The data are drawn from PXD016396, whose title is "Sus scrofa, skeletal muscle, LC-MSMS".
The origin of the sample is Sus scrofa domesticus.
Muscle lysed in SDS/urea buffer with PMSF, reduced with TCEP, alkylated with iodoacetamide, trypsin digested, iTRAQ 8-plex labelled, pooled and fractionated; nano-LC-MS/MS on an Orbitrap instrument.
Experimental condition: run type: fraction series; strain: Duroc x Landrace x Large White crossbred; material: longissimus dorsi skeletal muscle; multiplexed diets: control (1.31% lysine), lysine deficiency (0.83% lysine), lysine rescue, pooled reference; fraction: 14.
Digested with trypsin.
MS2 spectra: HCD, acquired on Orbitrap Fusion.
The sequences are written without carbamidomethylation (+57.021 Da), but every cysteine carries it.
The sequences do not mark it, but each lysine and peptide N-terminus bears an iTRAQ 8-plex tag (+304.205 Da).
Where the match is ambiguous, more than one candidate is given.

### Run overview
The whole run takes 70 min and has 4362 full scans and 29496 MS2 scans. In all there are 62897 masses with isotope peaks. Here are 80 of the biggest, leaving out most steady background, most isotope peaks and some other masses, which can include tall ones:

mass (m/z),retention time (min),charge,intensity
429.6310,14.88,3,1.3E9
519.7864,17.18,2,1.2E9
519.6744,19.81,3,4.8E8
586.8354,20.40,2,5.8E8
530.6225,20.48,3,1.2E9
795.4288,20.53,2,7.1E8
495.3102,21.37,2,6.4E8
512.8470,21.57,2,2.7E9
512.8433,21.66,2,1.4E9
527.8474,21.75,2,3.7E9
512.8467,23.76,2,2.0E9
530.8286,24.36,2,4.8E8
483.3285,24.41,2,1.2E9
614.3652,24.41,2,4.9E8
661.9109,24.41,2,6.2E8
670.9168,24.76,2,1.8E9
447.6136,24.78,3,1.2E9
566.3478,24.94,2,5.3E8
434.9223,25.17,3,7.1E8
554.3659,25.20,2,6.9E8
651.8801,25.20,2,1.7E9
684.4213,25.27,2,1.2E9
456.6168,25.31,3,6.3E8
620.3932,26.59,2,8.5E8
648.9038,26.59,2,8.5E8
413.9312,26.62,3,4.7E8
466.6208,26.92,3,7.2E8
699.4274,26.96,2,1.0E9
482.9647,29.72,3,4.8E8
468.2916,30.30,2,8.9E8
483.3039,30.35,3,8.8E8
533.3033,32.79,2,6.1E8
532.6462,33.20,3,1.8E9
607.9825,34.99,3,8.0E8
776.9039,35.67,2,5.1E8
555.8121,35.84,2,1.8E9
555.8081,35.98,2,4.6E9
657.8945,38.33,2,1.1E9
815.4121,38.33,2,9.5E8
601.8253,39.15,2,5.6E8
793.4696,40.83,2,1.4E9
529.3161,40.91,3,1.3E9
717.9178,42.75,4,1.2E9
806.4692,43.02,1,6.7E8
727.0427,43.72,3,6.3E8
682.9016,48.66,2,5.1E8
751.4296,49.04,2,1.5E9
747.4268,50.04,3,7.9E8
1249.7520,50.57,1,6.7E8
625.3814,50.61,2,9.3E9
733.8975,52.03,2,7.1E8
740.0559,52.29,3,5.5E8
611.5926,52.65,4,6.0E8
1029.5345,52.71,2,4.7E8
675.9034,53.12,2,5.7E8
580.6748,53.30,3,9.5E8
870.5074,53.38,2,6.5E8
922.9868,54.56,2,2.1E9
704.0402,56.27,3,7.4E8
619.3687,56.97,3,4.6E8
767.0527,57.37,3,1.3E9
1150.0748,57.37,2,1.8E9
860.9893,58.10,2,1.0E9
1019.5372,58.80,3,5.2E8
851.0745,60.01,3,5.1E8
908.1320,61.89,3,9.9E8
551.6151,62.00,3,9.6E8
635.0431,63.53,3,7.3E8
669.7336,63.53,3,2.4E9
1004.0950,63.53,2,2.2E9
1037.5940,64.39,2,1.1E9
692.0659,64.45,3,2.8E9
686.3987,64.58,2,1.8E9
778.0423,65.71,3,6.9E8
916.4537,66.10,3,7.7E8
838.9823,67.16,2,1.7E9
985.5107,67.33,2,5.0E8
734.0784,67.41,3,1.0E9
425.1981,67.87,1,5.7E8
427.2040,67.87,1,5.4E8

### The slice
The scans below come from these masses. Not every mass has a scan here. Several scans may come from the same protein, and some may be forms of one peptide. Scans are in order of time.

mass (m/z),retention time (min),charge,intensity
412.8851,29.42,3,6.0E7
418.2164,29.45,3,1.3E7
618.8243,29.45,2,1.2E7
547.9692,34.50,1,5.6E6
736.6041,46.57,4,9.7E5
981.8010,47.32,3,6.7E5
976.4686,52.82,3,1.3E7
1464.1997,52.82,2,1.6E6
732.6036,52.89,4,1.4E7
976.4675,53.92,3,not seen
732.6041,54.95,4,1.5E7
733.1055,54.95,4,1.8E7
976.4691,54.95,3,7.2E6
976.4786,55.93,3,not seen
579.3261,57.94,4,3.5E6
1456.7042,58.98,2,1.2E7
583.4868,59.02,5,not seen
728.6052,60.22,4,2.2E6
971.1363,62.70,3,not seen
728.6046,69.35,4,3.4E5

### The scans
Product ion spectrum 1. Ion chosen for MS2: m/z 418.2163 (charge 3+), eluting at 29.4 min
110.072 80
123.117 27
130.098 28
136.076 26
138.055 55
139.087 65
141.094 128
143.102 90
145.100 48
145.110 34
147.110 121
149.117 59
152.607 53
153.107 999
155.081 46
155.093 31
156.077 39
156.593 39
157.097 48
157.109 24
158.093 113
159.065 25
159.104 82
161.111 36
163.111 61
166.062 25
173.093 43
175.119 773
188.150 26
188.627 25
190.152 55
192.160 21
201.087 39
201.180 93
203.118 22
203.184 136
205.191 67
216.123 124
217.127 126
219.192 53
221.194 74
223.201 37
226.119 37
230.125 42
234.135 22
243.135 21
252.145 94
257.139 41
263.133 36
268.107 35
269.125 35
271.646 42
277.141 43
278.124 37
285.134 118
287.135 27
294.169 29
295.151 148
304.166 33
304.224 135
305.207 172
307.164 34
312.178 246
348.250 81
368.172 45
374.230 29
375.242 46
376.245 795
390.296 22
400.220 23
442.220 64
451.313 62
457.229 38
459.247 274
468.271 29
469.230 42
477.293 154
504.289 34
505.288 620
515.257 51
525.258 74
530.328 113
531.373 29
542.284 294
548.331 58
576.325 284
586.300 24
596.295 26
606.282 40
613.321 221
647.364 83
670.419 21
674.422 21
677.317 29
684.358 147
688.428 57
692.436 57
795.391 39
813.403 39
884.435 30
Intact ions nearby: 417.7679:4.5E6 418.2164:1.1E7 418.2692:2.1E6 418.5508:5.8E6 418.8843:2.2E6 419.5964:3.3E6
Assignment: AEAAM(ox)FHR (confidence 0.99)
Ions assigned: 110.072 [immonium H], 156.593 [y2^2], 157.109 [y1-18], 158.093 [y1-17], 173.093 [internal EA-28], 175.119 [y1], 201.087 [internal EA], 230.125 [y3^2], 257.139 [internal FH-28], 285.134 [internal FH], 294.169 [y2-18], 295.151 [y2-17], 312.178 [y2], 348.250 [a1], 376.245 [b1], 442.220 [y3-17], 459.247 [y3], 477.293 [a2], 505.288 [b2], 542.284 [y4-64], 548.331 [a3], 576.325 [b3], 606.282 [y4], 613.321 [y5-64], 647.364 [b4], 677.317 [y5], 684.358 [y6-64], 813.403 [y7-64]

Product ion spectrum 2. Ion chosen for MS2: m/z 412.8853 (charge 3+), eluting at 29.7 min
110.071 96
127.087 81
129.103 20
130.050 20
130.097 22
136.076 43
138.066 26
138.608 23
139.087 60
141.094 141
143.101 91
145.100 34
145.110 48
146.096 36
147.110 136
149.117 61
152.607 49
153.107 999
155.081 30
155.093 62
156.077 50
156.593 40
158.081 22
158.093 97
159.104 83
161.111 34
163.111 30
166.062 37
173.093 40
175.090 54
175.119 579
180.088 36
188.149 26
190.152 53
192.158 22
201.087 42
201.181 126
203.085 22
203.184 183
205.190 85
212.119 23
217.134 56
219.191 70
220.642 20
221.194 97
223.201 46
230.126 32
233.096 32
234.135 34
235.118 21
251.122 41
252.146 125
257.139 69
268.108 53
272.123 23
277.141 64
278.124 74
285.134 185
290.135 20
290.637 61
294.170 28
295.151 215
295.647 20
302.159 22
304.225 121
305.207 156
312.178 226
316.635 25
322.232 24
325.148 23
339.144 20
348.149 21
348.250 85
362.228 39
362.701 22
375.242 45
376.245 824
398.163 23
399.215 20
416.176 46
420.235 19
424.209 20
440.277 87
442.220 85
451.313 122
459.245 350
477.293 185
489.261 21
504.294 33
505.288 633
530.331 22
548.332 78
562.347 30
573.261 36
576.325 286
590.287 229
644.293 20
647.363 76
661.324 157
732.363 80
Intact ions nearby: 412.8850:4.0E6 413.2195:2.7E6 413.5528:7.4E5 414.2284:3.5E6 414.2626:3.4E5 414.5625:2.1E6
Against scan 1, the neutral mass is about 15.99 Da lighter. Shared peaks include that scan's b2, b3, b4, y1, y2, y2^2, y3 and y3^2. Moved by the same mass: that scan's y4 to 590.287, y5 to 661.324.
Assignment: AEAAMFHR (confidence 0.99)
Ions assigned: 110.071 [immonium H], 156.593 [y2^2], 158.093 [y1-17], 173.093 [internal EA-28], 175.090 [internal AM-28], 175.119 [y1], 201.087 [internal EA], 203.085 [internal AM], 230.126 [y3^2], 257.139 [internal FH-28], 272.123 [internal EAA], 285.134 [internal FH], 295.151 [y2-17], 295.647 [y4^2], 312.178 [y2], 348.250 [a1], 376.245 [b1], 416.176 [internal MFH], 442.220 [y3-17], 459.245 [y3], 477.293 [a2], 505.288 [b2], 548.332 [a3], 573.261 [y4-17], 576.325 [b3], 590.287 [y4], 644.293 [y5-17], 647.363 [b4], 661.324 [y5], 732.363 [y6]

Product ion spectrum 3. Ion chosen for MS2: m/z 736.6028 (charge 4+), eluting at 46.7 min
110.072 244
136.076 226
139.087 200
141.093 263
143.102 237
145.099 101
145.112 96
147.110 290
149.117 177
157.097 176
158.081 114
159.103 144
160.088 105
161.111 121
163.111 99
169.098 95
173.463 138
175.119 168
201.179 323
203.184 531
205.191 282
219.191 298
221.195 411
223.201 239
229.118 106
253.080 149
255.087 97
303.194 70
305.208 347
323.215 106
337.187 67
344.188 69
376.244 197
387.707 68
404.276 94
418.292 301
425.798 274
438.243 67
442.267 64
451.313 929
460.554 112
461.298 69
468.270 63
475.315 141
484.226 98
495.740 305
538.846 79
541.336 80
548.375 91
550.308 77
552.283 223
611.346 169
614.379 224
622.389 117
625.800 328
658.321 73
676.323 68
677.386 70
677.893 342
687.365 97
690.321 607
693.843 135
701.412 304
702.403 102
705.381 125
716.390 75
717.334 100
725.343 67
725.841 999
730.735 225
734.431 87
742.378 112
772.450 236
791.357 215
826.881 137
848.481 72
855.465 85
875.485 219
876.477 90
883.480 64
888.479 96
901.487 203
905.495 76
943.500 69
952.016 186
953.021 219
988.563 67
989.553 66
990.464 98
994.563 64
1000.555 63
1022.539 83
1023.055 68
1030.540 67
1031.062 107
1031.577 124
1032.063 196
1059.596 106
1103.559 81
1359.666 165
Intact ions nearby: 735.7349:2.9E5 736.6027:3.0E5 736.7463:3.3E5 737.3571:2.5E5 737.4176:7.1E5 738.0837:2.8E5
Assignment: ASSHSTDLM(ox)EAMAM(ox)GSVEASYK (confidence 0.98)
Ions assigned: 110.072 [immonium H], 136.076 [immonium Y], 344.188 [b4^2], 376.244 [b1], 387.707 [b5^2], 451.313 [y1], 495.740 [b7^2], 550.308 [b3], 552.283 [b8^2], 614.379 [y2], 625.800 [b9^2], 687.365 [b4], 690.321 [b10^2], 701.412 [y3], 725.841 [b11^2], 772.450 [y4], 791.357 [b12^2], 826.881 [b13^2], 883.480 [y5-18], 901.487 [y5], 990.464 [b7], 1000.555 [y6], 1103.559 [b8]

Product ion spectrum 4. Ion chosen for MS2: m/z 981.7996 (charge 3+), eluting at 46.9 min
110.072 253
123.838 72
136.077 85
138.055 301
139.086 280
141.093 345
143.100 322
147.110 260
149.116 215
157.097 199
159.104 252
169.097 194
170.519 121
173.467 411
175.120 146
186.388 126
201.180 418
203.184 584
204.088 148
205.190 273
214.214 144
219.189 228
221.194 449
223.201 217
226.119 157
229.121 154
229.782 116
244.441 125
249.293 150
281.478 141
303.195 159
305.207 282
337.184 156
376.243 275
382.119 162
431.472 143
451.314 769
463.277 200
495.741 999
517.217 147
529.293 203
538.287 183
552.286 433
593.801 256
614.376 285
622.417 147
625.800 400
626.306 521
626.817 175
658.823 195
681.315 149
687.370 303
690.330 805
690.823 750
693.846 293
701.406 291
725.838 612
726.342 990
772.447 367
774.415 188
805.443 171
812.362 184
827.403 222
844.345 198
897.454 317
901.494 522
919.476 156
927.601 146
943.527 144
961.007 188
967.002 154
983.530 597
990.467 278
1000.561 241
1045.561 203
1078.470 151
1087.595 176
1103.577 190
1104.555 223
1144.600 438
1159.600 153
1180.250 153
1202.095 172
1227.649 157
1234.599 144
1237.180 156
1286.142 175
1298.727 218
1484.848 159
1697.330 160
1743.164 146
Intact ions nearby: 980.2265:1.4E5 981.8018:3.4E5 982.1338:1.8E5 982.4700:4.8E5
The same neutral mass as scan 3, in a different charge state and at about the same time. Recurring here: that scan's b10^2, b11^2, y1, y2, y3, y4, y5 and y6.
Assignment: ASSHSTDLM(ox)EAMAM(ox)GSVEASYK (confidence 0.65) or ASSHSTDLM(ox)EAM(ox)AMGSVEASYK (confidence 0.35)
Positional isomers that this scan does not fully resolve.
Ions assigned for the first candidate: 110.072 [immonium H], 136.077 [immonium Y], 376.243 [b1], 451.314 [y1], 463.277 [b2], 495.741 [b7^2], 552.286 [b8^2], 614.376 [y2], 625.800 [b9^2], 626.306 [b9^2+i], 681.315 [b10-18^2], 687.370 [b4], 690.330 [b10^2], 701.406 [y3], 725.838 [b11^2], 726.342 [b11^2+i], 772.447 [y4], 774.415 [b5], 901.494 [y5], 983.530 [y6-17], 990.467 [b7], 1000.561 [y6], 1087.595 [y7], 1103.577 [b8], 1144.600 [y8], 1227.649 [y9-64]

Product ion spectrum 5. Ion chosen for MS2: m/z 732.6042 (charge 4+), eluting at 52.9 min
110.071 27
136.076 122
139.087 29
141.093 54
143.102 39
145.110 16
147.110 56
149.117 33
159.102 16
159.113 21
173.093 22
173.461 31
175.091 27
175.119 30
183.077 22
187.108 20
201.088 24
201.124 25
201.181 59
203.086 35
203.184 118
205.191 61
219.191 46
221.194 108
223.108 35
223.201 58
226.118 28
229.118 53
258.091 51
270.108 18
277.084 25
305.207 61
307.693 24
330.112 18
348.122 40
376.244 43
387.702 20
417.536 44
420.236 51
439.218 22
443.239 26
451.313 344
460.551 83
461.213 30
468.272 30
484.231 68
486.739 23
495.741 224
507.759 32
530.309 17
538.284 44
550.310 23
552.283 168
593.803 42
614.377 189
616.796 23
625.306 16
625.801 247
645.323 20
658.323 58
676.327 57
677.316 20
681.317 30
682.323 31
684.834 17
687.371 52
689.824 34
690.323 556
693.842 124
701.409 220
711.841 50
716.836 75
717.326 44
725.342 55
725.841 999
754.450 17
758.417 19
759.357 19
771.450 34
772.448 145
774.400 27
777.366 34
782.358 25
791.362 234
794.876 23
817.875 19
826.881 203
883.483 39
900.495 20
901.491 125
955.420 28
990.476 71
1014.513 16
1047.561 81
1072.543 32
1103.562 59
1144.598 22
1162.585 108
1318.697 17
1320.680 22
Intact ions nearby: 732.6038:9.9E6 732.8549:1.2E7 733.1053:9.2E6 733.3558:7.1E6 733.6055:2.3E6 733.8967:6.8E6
Relative to scan 3, the neutral mass is about 15.99 Da lighter. Shared peaks include scan 3's b11^2, b12^2, b13^2, y1, y2, y3, y4 and y5.
Assignment: ASSHSTDLM(ox)EAMAMGSVEASYK (confidence 0.99)
Ions assigned: 110.071 [immonium H], 136.076 [immonium Y], 159.113 [internal SV-28], 173.093 [internal EA-28], 175.091 [internal AM-28], 183.077 [internal EA-18], 187.108 [internal SV], 201.088 [internal EA], 201.124 [internal DL-28], 203.086 [internal AM], 229.118 [internal DL], 277.084 [internal M(ox)E], 307.693 [y2^2], 330.112 [internal M(ox)EA-18], 348.122 [internal M(ox)EA], 376.244 [b1], 387.702 [b5^2], 451.313 [y1], 486.739 [b7-18^2], 495.741 [b7^2], 550.310 [b3], 552.283 [b8^2], 614.377 [y2], 616.796 [b9-18^2], 625.801 [b9^2], 681.317 [b10-18^2], 687.371 [b4], 690.323 [b10^2], 701.409 [y3], 716.836 [b11-18^2], 725.841 [b11^2], 772.448 [y4], 774.400 [b5], 782.358 [b12-18^2], 791.362 [b12^2], 817.875 [b13-18^2], 826.881 [b13^2], 883.483 [y5-18], 901.491 [y5], 955.420 [b16-18^2], 990.476 [b7], 1103.562 [b8], 1144.598 [y8]

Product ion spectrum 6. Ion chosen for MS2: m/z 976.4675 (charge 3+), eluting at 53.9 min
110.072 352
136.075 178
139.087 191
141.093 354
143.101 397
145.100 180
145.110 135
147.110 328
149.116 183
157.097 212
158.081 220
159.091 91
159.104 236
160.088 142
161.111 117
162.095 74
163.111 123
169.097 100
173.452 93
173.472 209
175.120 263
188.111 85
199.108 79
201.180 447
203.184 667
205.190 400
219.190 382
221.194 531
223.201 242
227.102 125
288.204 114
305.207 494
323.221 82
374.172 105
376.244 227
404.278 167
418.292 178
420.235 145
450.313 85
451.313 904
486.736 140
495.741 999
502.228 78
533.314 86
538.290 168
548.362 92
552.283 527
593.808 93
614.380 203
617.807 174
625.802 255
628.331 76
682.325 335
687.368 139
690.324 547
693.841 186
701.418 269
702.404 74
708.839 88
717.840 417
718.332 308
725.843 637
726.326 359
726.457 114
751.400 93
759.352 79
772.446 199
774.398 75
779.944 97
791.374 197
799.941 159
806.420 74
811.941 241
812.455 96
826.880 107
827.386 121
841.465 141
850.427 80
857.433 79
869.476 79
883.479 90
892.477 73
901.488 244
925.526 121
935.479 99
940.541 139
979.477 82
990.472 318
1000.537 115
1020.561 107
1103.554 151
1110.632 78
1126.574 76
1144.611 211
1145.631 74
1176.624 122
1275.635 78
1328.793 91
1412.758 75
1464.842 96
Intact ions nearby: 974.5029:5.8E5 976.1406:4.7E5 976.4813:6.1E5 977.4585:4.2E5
Same neutral mass as scan 5, in a different charge state. Recurring here: scan 5's b12^2, b13^2, y1, y2, y3, y4, y5 and y8.
Assignment: ASSHSTDLM(ox)EAMAMGSVEASYK (confidence 0.50) or ASSHSTDLMEAM(ox)AMGSVEASYK (confidence 0.40) or ASSHSTDLMEAMAM(ox)GSVEASYK (confidence 0.05)
Positional isomers that this scan does not fully resolve.
Ions assigned for the first candidate: 110.072 [immonium H], 136.075 [immonium Y], 376.244 [b1], 451.313 [y1], 486.736 [b7-18^2], 495.741 [b7^2], 552.283 [b8^2], 614.380 [y2], 625.802 [b9^2], 687.368 [b4], 690.324 [b10^2], 701.418 [y3], 725.843 [b11^2], 772.446 [y4], 774.398 [b5], 791.374 [b12^2], 826.880 [b13^2], 827.386 [b13^2+i], 857.433 [b6-18], 883.479 [y5-18], 901.488 [y5], 990.472 [b7], 1000.537 [y6], 1103.554 [b8], 1144.611 [y8], 1275.635 [y9]

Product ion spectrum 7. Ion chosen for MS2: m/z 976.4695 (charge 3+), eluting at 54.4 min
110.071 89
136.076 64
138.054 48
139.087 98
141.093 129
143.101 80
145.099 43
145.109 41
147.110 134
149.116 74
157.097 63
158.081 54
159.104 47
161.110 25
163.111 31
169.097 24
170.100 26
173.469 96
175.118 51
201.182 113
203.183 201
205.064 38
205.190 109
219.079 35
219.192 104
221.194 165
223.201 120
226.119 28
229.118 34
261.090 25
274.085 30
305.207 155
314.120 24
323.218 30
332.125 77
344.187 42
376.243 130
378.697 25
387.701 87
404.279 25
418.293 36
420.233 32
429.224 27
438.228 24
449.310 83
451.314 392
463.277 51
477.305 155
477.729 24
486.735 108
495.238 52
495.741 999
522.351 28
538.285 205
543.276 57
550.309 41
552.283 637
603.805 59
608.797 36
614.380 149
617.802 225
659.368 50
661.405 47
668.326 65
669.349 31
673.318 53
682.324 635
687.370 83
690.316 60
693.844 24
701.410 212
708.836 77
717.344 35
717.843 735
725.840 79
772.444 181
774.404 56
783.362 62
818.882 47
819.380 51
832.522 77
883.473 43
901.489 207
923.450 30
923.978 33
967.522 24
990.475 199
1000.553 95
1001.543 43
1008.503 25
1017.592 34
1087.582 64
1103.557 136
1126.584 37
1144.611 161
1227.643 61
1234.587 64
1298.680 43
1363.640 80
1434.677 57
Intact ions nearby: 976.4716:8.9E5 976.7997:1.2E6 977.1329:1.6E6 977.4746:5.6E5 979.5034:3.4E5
The same neutral mass as scan 5, in a different charge state, but 2 min later. A modification may sit on another residue here, which would move the fragments between the two sites. Shared peaks include that scan's b8, b8^2, y1, y2, y3, y4, y5 and y8.
Assignment: ASSHSTDLMEAMAM(ox)GSVEASYK (confidence 0.98)
Ions assigned: 110.071 [immonium H], 136.076 [immonium Y], 205.064 [internal M(ox)G], 219.079 [internal AM(ox)], 229.118 [internal DL], 261.090 [internal ME], 332.125 [internal MEA], 344.187 [b4^2], 378.697 [b5-18^2], 387.701 [b5^2], 429.224 [b6-18^2], 438.228 [b6^2], 451.314 [y1], 463.277 [b2], 486.735 [b7-18^2], 495.741 [b7^2], 543.276 [b8-18^2], 550.309 [b3], 552.283 [b8^2], 608.797 [b9-18^2], 614.380 [y2], 617.802 [b9^2], 673.318 [b10-18^2], 682.324 [b10^2], 687.370 [b4], 701.410 [y3], 708.836 [b11-18^2], 717.843 [b11^2], 772.444 [y4], 774.404 [b5], 783.362 [b12^2], 818.882 [b13^2], 819.380 [b13^2+i], 883.473 [y5-18], 901.489 [y5], 990.475 [b7], 1000.553 [y6], 1087.582 [y7], 1103.557 [b8], 1144.611 [y8], 1227.643 [y9-64], 1234.587 [b9], 1298.680 [y10-64], 1363.640 [b10], 1434.677 [b11]

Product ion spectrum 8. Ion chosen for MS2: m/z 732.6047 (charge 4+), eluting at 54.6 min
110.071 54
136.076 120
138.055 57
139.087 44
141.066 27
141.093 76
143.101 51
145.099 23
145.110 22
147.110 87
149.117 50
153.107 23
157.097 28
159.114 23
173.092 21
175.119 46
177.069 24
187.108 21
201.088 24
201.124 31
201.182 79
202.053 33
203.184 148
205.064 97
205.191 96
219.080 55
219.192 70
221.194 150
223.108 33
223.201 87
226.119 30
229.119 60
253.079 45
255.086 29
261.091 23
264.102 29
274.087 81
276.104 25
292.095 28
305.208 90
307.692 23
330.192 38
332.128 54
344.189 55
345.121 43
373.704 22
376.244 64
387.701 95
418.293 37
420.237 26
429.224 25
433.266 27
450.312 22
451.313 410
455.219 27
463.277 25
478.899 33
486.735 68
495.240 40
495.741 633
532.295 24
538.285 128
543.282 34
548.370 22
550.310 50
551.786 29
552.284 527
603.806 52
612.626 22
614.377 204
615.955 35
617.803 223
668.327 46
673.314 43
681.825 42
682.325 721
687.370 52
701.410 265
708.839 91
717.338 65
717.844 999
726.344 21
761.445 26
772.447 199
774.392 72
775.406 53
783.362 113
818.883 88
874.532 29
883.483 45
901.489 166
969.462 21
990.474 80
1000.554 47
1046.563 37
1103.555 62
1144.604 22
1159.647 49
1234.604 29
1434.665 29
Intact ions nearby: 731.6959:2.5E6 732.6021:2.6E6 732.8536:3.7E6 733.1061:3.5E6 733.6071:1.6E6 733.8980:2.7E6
Same precursor as scan 5, but 2 min later. A modification may sit on another residue here, which would move the fragments between the two sites. Shared peaks include that scan's b8^2, y1, y2, y2^2, y3, y4, y5 and y8.
Assignment: ASSHSTDLMEAMAM(ox)GSVEASYK (confidence 0.98)
Ions assigned: 110.071 [immonium H], 136.076 [immonium Y], 159.114 [internal SV-28], 177.069 [internal M(ox)G-28], 187.108 [internal SV], 201.124 [internal DL-28], 205.064 [internal M(ox)G], 219.080 [internal AM(ox)], 229.119 [internal DL], 261.091 [internal ME], 274.087 [internal M(ox)GS-18], 292.095 [internal M(ox)GS], 307.692 [y2^2], 332.128 [internal MEA], 344.189 [b4^2], 376.244 [b1], 387.701 [b5^2], 429.224 [b6-18^2], 451.313 [y1], 463.277 [b2], 486.735 [b7-18^2], 495.741 [b7^2], 532.295 [b3-18], 543.282 [b8-18^2], 550.310 [b3], 552.284 [b8^2], 614.377 [y2], 617.803 [b9^2], 673.314 [b10-18^2], 682.325 [b10^2], 687.370 [b4], 701.410 [y3], 708.839 [b11-18^2], 717.844 [b11^2], 772.447 [y4], 774.392 [b5], 783.362 [b12^2], 818.883 [b13^2], 883.483 [y5-18], 901.489 [y5], 969.462 [y15^2], 990.474 [b7], 1000.554 [y6], 1103.555 [b8], 1144.604 [y8], 1234.604 [b9], 1434.665 [b11]

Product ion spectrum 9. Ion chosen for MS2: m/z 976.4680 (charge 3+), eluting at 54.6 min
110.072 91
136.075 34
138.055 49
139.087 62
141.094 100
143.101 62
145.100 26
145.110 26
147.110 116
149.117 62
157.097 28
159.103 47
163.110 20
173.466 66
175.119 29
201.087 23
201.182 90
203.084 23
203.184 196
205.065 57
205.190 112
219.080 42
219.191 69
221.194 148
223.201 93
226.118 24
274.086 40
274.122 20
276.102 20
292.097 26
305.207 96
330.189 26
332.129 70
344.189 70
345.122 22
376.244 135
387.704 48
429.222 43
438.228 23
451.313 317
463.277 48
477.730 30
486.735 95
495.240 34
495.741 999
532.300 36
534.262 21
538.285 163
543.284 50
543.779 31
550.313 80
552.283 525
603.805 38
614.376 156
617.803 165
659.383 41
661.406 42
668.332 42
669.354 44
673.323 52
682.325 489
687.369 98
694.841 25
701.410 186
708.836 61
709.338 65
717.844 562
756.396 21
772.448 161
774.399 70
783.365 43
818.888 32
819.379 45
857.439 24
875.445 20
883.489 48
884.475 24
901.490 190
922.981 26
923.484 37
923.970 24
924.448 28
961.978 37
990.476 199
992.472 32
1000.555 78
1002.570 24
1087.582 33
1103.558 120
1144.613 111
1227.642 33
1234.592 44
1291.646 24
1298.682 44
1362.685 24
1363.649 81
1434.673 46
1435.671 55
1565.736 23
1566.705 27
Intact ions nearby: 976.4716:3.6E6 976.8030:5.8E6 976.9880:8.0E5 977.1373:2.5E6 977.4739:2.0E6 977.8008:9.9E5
Same precursor as scan 7 and at about the same time. Shared peaks include scan 7's y1, y2, y3, y4, y5, y6, y7 and y8.
Assignment: ASSHSTDLMEAMAM(ox)GSVEASYK (confidence 0.99)
Ions assigned: 110.072 [immonium H], 136.075 [immonium Y], 201.087 [internal EA], 203.084 [internal AM], 205.065 [internal M(ox)G], 219.080 [internal AM(ox)], 274.086 [internal M(ox)GS-18], 274.122 [internal AMA], 276.102 [internal AM(ox)G], 292.097 [internal M(ox)GS], 344.189 [b4^2], 376.244 [b1], 387.704 [b5^2], 429.222 [b6-18^2], 438.228 [b6^2], 451.313 [y1], 463.277 [b2], 486.735 [b7-18^2], 495.741 [b7^2], 532.300 [b3-18], 543.284 [b8-18^2], 550.313 [b3], 552.283 [b8^2], 614.376 [y2], 617.803 [b9^2], 669.354 [b4-18], 673.323 [b10-18^2], 682.325 [b10^2], 687.369 [b4], 701.410 [y3], 708.836 [b11-18^2], 709.338 [b11-18^2+i], 717.844 [b11^2], 756.396 [b5-18], 772.448 [y4], 774.399 [b5], 783.365 [b12^2], 818.888 [b13^2], 857.439 [b6-18], 875.445 [b6], 883.489 [y5-18], 884.475 [y5-17], 901.490 [y5], 990.476 [b7], 1000.555 [y6], 1087.582 [y7], 1103.558 [b8], 1144.613 [y8], 1227.642 [y9-64], 1234.592 [b9], 1291.646 [y9], 1298.682 [y10-64], 1362.685 [y10], 1363.649 [b10], 1434.673 [b11], 1435.671 [b11+i], 1565.736 [b12]

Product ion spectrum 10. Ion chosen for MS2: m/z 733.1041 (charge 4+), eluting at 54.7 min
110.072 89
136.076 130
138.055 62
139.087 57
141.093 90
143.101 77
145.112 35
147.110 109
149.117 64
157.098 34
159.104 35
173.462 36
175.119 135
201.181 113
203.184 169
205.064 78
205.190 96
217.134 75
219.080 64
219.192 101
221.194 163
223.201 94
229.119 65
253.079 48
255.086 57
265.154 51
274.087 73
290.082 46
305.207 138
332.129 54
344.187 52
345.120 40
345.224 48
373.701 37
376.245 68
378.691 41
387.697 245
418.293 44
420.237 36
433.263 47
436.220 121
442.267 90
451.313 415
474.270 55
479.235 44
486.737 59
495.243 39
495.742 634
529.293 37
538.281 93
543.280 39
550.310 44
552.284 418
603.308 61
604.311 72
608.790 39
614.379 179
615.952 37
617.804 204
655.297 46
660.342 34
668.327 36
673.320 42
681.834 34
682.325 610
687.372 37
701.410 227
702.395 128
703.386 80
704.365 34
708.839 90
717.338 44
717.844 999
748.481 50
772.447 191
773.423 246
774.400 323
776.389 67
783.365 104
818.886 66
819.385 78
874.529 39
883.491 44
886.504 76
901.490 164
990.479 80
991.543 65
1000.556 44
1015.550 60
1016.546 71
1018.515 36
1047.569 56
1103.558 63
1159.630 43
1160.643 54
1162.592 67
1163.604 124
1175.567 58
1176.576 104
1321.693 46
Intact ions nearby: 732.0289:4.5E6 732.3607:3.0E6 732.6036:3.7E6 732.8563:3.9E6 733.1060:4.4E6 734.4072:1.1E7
Assignment: ASSHSTDLMEAMAM(ox)GSVEASYK at M+2 (confidence 0.98)
Ions assigned: 110.072 [immonium H], 136.076 [immonium Y], 205.064 [internal M(ox)G], 219.080 [internal AM(ox)], 229.119 [internal DL], 332.129 [internal MEA], 344.187 [b4^2], 376.245 [b1], 451.313 [y1], 486.737 [b7-18^2], 495.742 [b7^2], 543.280 [b8-18^2], 550.310 [b3], 552.284 [b8^2], 608.790 [b9-18^2], 614.379 [y2], 617.804 [b9^2], 673.320 [b10-18^2], 682.325 [b10^2], 687.372 [b4], 701.410 [y3], 708.839 [b11-18^2], 717.844 [b11^2], 772.447 [y4], 774.400 [b5], 783.365 [b12^2], 818.886 [b13^2], 819.385 [b13^2+i], 901.490 [y5], 990.479 [b7], 1000.556 [y6], 1103.558 [b8]

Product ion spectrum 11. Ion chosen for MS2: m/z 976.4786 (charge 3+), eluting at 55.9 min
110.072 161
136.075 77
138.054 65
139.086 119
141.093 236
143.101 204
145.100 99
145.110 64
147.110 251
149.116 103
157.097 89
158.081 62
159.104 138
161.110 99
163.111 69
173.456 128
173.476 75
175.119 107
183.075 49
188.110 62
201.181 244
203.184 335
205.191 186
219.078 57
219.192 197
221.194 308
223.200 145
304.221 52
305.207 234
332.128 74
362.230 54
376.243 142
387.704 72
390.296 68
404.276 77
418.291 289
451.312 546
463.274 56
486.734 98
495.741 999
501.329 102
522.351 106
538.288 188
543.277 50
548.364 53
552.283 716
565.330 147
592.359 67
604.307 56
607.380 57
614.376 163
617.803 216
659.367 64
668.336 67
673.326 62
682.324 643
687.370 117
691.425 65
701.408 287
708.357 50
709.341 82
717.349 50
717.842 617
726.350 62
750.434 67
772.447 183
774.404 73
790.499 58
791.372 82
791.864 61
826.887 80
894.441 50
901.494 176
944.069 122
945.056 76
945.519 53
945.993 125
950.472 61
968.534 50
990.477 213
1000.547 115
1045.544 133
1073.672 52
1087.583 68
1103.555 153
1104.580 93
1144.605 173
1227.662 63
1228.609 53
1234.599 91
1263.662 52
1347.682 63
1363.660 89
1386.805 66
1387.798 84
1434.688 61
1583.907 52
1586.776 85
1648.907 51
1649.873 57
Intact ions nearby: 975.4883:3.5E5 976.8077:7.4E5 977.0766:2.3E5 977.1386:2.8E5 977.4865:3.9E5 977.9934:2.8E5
Same neutral mass as scan 8, at another charge. A modification may sit on another residue here, which would move the fragments between the two sites. The peaks in common include that scan's b11^2, y1, y2, y3, y4, y5, y6 and y8.
Assignment: ASSHSTDLMEAM(ox)AMGSVEASYK (confidence 0.80) or ASSHSTDLMEAMAM(ox)GSVEASYK (confidence 0.10)
Positional isomers that this scan does not fully resolve.
Ions assigned for the first candidate: 110.072 [immonium H], 136.075 [immonium Y], 219.078 [internal AM(ox)], 332.128 [internal MEA], 376.243 [b1], 387.704 [b5^2], 451.312 [y1], 463.274 [b2], 486.734 [b7-18^2], 495.741 [b7^2], 543.277 [b8-18^2], 552.283 [b8^2], 614.376 [y2], 617.803 [b9^2], 673.326 [b10-18^2], 682.324 [b10^2], 687.370 [b4], 701.408 [y3], 717.842 [b11^2], 772.447 [y4], 774.404 [b5], 791.372 [b12^2], 826.887 [b13^2], 901.494 [y5], 990.477 [b7], 1000.547 [y6], 1087.583 [y7], 1103.555 [b8], 1144.605 [y8], 1234.599 [b9], 1363.660 [b10], 1434.688 [b11]

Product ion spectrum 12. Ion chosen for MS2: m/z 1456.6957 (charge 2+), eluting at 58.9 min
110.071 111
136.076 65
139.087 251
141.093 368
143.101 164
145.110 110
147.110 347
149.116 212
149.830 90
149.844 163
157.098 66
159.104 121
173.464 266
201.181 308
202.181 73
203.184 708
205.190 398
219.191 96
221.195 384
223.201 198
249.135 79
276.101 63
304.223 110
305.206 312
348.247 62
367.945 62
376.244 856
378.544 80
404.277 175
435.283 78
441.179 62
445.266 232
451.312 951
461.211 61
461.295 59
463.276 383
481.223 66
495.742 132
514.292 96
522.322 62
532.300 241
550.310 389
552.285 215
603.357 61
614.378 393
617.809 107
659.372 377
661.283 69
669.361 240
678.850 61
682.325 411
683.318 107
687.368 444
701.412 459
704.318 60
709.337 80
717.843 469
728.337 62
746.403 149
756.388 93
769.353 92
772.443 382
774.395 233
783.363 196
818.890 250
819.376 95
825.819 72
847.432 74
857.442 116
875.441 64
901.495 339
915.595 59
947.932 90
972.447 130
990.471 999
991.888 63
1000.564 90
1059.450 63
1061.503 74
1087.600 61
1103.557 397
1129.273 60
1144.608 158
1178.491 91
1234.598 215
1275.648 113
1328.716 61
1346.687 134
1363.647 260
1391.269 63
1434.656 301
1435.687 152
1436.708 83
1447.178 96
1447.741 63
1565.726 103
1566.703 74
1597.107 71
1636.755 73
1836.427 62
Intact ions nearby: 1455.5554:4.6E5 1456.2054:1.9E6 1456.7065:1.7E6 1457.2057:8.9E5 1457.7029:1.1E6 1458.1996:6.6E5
Assignment: ASSHSTDLMEAMAMGSVEASYK at M+1 (confidence 0.99)
Ions assigned: 110.071 [immonium H], 136.076 [immonium Y], 276.101 [internal MGS], 348.247 [a1], 376.244 [b1], 435.283 [a2], 445.266 [b2-18], 451.312 [y1], 463.276 [b2], 522.322 [a3], 532.300 [b3-18], 550.310 [b3], 614.378 [y2], 659.372 [a4], 669.361 [b4-18], 687.368 [b4], 701.412 [y3], 717.843 [b11^2], 746.403 [a5], 756.388 [b5-18], 772.443 [y4], 774.395 [b5], 783.363 [b12^2], 818.890 [b13^2], 857.442 [b6-18], 875.441 [b6], 901.495 [y5], 972.447 [b7-18], 990.471 [b7], 1000.564 [y6], 1087.600 [y7], 1103.557 [b8], 1144.608 [y8], 1234.598 [b9], 1275.648 [y9], 1346.687 [y10], 1363.647 [b10], 1434.656 [b11], 1447.178 [precursor-18^2], 1565.726 [b12], 1636.755 [b13]

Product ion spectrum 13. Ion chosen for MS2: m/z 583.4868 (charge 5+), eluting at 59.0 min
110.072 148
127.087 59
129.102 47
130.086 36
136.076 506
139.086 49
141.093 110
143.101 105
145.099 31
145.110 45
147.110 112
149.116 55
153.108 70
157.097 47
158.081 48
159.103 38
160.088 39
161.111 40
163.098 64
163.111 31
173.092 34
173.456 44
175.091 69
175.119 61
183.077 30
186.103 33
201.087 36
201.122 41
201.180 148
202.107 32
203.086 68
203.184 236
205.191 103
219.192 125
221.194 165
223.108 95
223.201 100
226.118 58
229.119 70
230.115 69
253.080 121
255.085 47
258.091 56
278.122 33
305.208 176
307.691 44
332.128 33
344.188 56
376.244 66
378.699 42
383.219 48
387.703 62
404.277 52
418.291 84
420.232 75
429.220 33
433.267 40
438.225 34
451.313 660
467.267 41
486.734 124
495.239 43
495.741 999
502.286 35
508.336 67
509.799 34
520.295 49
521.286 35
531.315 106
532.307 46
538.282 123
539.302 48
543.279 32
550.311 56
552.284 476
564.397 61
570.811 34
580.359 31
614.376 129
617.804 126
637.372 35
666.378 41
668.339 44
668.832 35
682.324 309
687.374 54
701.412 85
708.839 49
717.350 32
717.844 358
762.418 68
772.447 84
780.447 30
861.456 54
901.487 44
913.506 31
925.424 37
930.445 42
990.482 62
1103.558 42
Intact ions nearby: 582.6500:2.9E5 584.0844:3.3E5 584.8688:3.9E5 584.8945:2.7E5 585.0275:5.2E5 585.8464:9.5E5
Assignment: ASSHSTDLMEAMAMGSVEASYK at M+2 (confidence 0.99)
Ions assigned: 110.072 [immonium H], 136.076 [immonium Y], 173.092 [internal EA-28], 175.091 [internal AM-28], 183.077 [internal EA-18], 201.087 [internal EA], 201.122 [internal DL-28], 203.086 [internal AM], 229.119 [internal DL], 307.691 [y2^2], 332.128 [internal MEA], 344.188 [b4^2], 376.244 [b1], 378.699 [b5-18^2], 387.703 [b5^2], 429.220 [b6-18^2], 438.225 [b6^2], 451.313 [y1], 486.734 [b7-18^2], 495.741 [b7^2], 532.307 [b3-18], 543.279 [b8-18^2], 550.311 [b3], 552.284 [b8^2], 614.376 [y2], 617.804 [b9^2], 682.324 [b10^2], 687.374 [b4], 701.412 [y3], 708.839 [b11-18^2], 717.844 [b11^2], 772.447 [y4], 901.487 [y5], 990.482 [b7], 1103.558 [b8]

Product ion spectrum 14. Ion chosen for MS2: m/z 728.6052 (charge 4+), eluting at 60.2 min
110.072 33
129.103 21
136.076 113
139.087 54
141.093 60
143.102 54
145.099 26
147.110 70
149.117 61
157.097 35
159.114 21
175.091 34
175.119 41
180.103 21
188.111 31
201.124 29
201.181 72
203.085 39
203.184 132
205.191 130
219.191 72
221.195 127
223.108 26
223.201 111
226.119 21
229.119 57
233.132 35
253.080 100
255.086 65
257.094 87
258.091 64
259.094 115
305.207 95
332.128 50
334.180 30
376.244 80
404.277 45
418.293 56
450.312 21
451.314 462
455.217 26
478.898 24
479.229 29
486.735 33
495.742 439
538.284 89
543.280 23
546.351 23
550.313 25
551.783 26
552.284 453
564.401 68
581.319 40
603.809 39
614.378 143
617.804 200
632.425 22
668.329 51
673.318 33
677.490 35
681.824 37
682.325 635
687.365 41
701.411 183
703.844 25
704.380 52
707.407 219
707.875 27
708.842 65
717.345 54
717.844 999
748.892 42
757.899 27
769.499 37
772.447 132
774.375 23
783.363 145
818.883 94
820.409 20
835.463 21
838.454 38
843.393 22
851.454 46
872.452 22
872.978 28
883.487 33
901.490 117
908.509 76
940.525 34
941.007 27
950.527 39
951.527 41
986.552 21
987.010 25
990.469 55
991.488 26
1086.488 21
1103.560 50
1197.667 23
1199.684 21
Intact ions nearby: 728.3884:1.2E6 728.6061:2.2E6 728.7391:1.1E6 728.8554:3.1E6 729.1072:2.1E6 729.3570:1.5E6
Relative to scan 9, the neutral mass is about 15.99 Da lighter. The peaks in common include that scan's b11^2, b12^2, b13^2, y1, y2, y3, y4 and y5.
Assignment: ASSHSTDLMEAMAMGSVEASYK (confidence 0.99)
Ions assigned: 110.072 [immonium H], 136.076 [immonium Y], 175.091 [internal AM-28], 201.124 [internal DL-28], 203.085 [internal AM], 229.119 [internal DL], 332.128 [internal MEA], 376.244 [b1], 451.314 [y1], 486.735 [b7-18^2], 495.742 [b7^2], 543.280 [b8-18^2], 550.313 [b3], 552.284 [b8^2], 614.378 [y2], 617.804 [b9^2], 673.318 [b10-18^2], 682.325 [b10^2], 687.365 [b4], 701.411 [y3], 708.842 [b11-18^2], 717.844 [b11^2], 772.447 [y4], 783.363 [b12^2], 818.883 [b13^2], 883.487 [y5-18], 901.490 [y5], 990.469 [b7], 1103.560 [b8]

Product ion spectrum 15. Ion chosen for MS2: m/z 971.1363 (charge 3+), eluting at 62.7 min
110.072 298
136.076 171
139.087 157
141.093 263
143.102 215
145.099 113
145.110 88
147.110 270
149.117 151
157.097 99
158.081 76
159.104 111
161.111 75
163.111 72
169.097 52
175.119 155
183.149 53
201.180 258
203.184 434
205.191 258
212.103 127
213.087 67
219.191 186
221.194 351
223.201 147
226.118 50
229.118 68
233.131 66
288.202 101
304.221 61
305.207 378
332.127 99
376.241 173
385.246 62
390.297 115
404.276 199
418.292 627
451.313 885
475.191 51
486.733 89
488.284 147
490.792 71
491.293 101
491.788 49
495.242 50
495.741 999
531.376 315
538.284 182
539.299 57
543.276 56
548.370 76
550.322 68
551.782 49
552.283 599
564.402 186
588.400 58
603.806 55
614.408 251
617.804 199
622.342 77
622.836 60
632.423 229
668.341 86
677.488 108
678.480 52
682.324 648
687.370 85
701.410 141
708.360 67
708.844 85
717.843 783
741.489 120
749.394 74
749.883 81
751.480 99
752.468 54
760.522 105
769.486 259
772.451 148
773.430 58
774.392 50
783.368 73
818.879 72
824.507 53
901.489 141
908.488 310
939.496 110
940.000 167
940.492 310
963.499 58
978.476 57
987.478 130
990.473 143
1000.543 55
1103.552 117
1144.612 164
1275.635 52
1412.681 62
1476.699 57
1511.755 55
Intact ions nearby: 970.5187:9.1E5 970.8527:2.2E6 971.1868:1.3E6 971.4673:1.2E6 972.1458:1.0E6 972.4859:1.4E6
Same neutral mass as scan 14, at another charge, but 2 min later. The peaks in common include scan 14's b10^2, b11^2, b12^2, b13^2, y1, y3, y4 and y5.
Assignment: ASSHSTDLMEAMAMGSVEASYK (confidence 0.99)
Ions assigned: 110.072 [immonium H], 136.076 [immonium Y], 332.127 [internal MEA], 451.313 [y1], 486.733 [b7-18^2], 495.741 [b7^2], 543.276 [b8-18^2], 552.283 [b8^2], 617.804 [b9^2], 682.324 [b10^2], 687.370 [b4], 701.410 [y3], 708.844 [b11-18^2], 717.843 [b11^2], 772.451 [y4], 774.392 [b5], 783.368 [b12^2], 818.879 [b13^2], 901.489 [y5], 990.473 [b7], 1103.552 [b8], 1144.612 [y8], 1275.635 [y9]

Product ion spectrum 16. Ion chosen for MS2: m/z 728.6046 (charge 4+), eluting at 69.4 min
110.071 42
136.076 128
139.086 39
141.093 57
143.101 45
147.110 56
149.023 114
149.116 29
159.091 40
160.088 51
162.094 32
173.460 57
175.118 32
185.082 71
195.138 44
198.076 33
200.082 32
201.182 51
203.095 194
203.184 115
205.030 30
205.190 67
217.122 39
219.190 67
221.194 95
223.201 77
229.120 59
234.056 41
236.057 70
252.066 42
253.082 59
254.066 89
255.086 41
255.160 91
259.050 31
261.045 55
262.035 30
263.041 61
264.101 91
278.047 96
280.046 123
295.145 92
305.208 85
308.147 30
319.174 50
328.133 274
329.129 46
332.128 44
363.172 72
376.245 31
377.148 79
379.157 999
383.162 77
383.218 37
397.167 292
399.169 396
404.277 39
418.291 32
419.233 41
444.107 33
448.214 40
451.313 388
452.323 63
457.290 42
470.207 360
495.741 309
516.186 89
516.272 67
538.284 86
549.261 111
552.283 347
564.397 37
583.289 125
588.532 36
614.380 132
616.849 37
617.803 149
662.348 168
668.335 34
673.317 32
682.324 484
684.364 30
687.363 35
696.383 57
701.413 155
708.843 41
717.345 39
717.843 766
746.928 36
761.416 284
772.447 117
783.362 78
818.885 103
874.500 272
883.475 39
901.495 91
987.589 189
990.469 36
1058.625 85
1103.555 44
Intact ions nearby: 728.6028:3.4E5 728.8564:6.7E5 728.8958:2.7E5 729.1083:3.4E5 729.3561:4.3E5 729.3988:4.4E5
Same neutral mass as scan 15, in a different charge state, but 7 min later. Shared peaks include that scan's b10^2, b11^2, b12^2, b13^2, y1, y3, y4 and y5.
Assignment: ASSHSTDLMEAMAMGSVEASYK (confidence 0.99)
Ions assigned: 110.071 [immonium H], 136.076 [immonium Y], 332.128 [internal MEA], 376.245 [b1], 451.313 [y1], 495.741 [b7^2], 552.283 [b8^2], 614.380 [y2], 617.803 [b9^2], 673.317 [b10-18^2], 682.324 [b10^2], 687.363 [b4], 701.413 [y3], 708.843 [b11-18^2], 717.843 [b11^2], 772.447 [y4], 783.362 [b12^2], 818.885 [b13^2], 883.475 [y5-18], 901.495 [y5], 990.469 [b7], 1103.555 [b8]

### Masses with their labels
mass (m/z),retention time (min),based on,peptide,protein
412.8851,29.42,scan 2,AEAAMFHR,PKM
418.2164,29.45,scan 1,AEAAM(ox)FHR,PKM
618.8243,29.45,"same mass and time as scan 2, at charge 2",AEAAMFHR,PKM
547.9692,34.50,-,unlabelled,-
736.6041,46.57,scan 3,ASSHSTDLM(ox)EAMAM(ox)GSVEASYK,PKM
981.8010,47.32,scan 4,ASSHSTDLM(ox)EAMAM(ox)GSVEASYK (site uncertain),PKM
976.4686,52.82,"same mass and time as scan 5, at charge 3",ASSHSTDLM(ox)EAMAMGSVEASYK,PKM
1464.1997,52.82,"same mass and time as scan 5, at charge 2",ASSHSTDLM(ox)EAMAMGSVEASYK,PKM
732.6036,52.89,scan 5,ASSHSTDLM(ox)EAMAMGSVEASYK,PKM
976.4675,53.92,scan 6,ASSHSTDLM(ox)EAMAMGSVEASYK (site uncertain),PKM
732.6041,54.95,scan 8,ASSHSTDLMEAMAM(ox)GSVEASYK,PKM
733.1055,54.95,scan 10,ASSHSTDLMEAMAM(ox)GSVEASYK at M+2,PKM
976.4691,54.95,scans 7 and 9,ASSHSTDLMEAMAM(ox)GSVEASYK,PKM
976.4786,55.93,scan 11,ASSHSTDLMEAM(ox)AMGSVEASYK (site uncertain),PKM
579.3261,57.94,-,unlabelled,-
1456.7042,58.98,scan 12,ASSHSTDLMEAMAMGSVEASYK at M+1,PKM
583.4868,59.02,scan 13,ASSHSTDLMEAMAMGSVEASYK at M+2,PKM
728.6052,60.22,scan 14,ASSHSTDLMEAMAMGSVEASYK,PKM
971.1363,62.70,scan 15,ASSHSTDLMEAMAMGSVEASYK,PKM
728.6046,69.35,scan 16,ASSHSTDLMEAMAMGSVEASYK,PKM

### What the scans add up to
- Scans 1, 2, 3, 4, 5, 6, 7, 8, 9, 10, 11, 12, 13, 14, 15 and 16: 2 peptides of Multifunctional fusion protein (PKM, A0A8D0Y5R0). These scans cover residues 991-998 and 1007-1028 of its 1137 residues.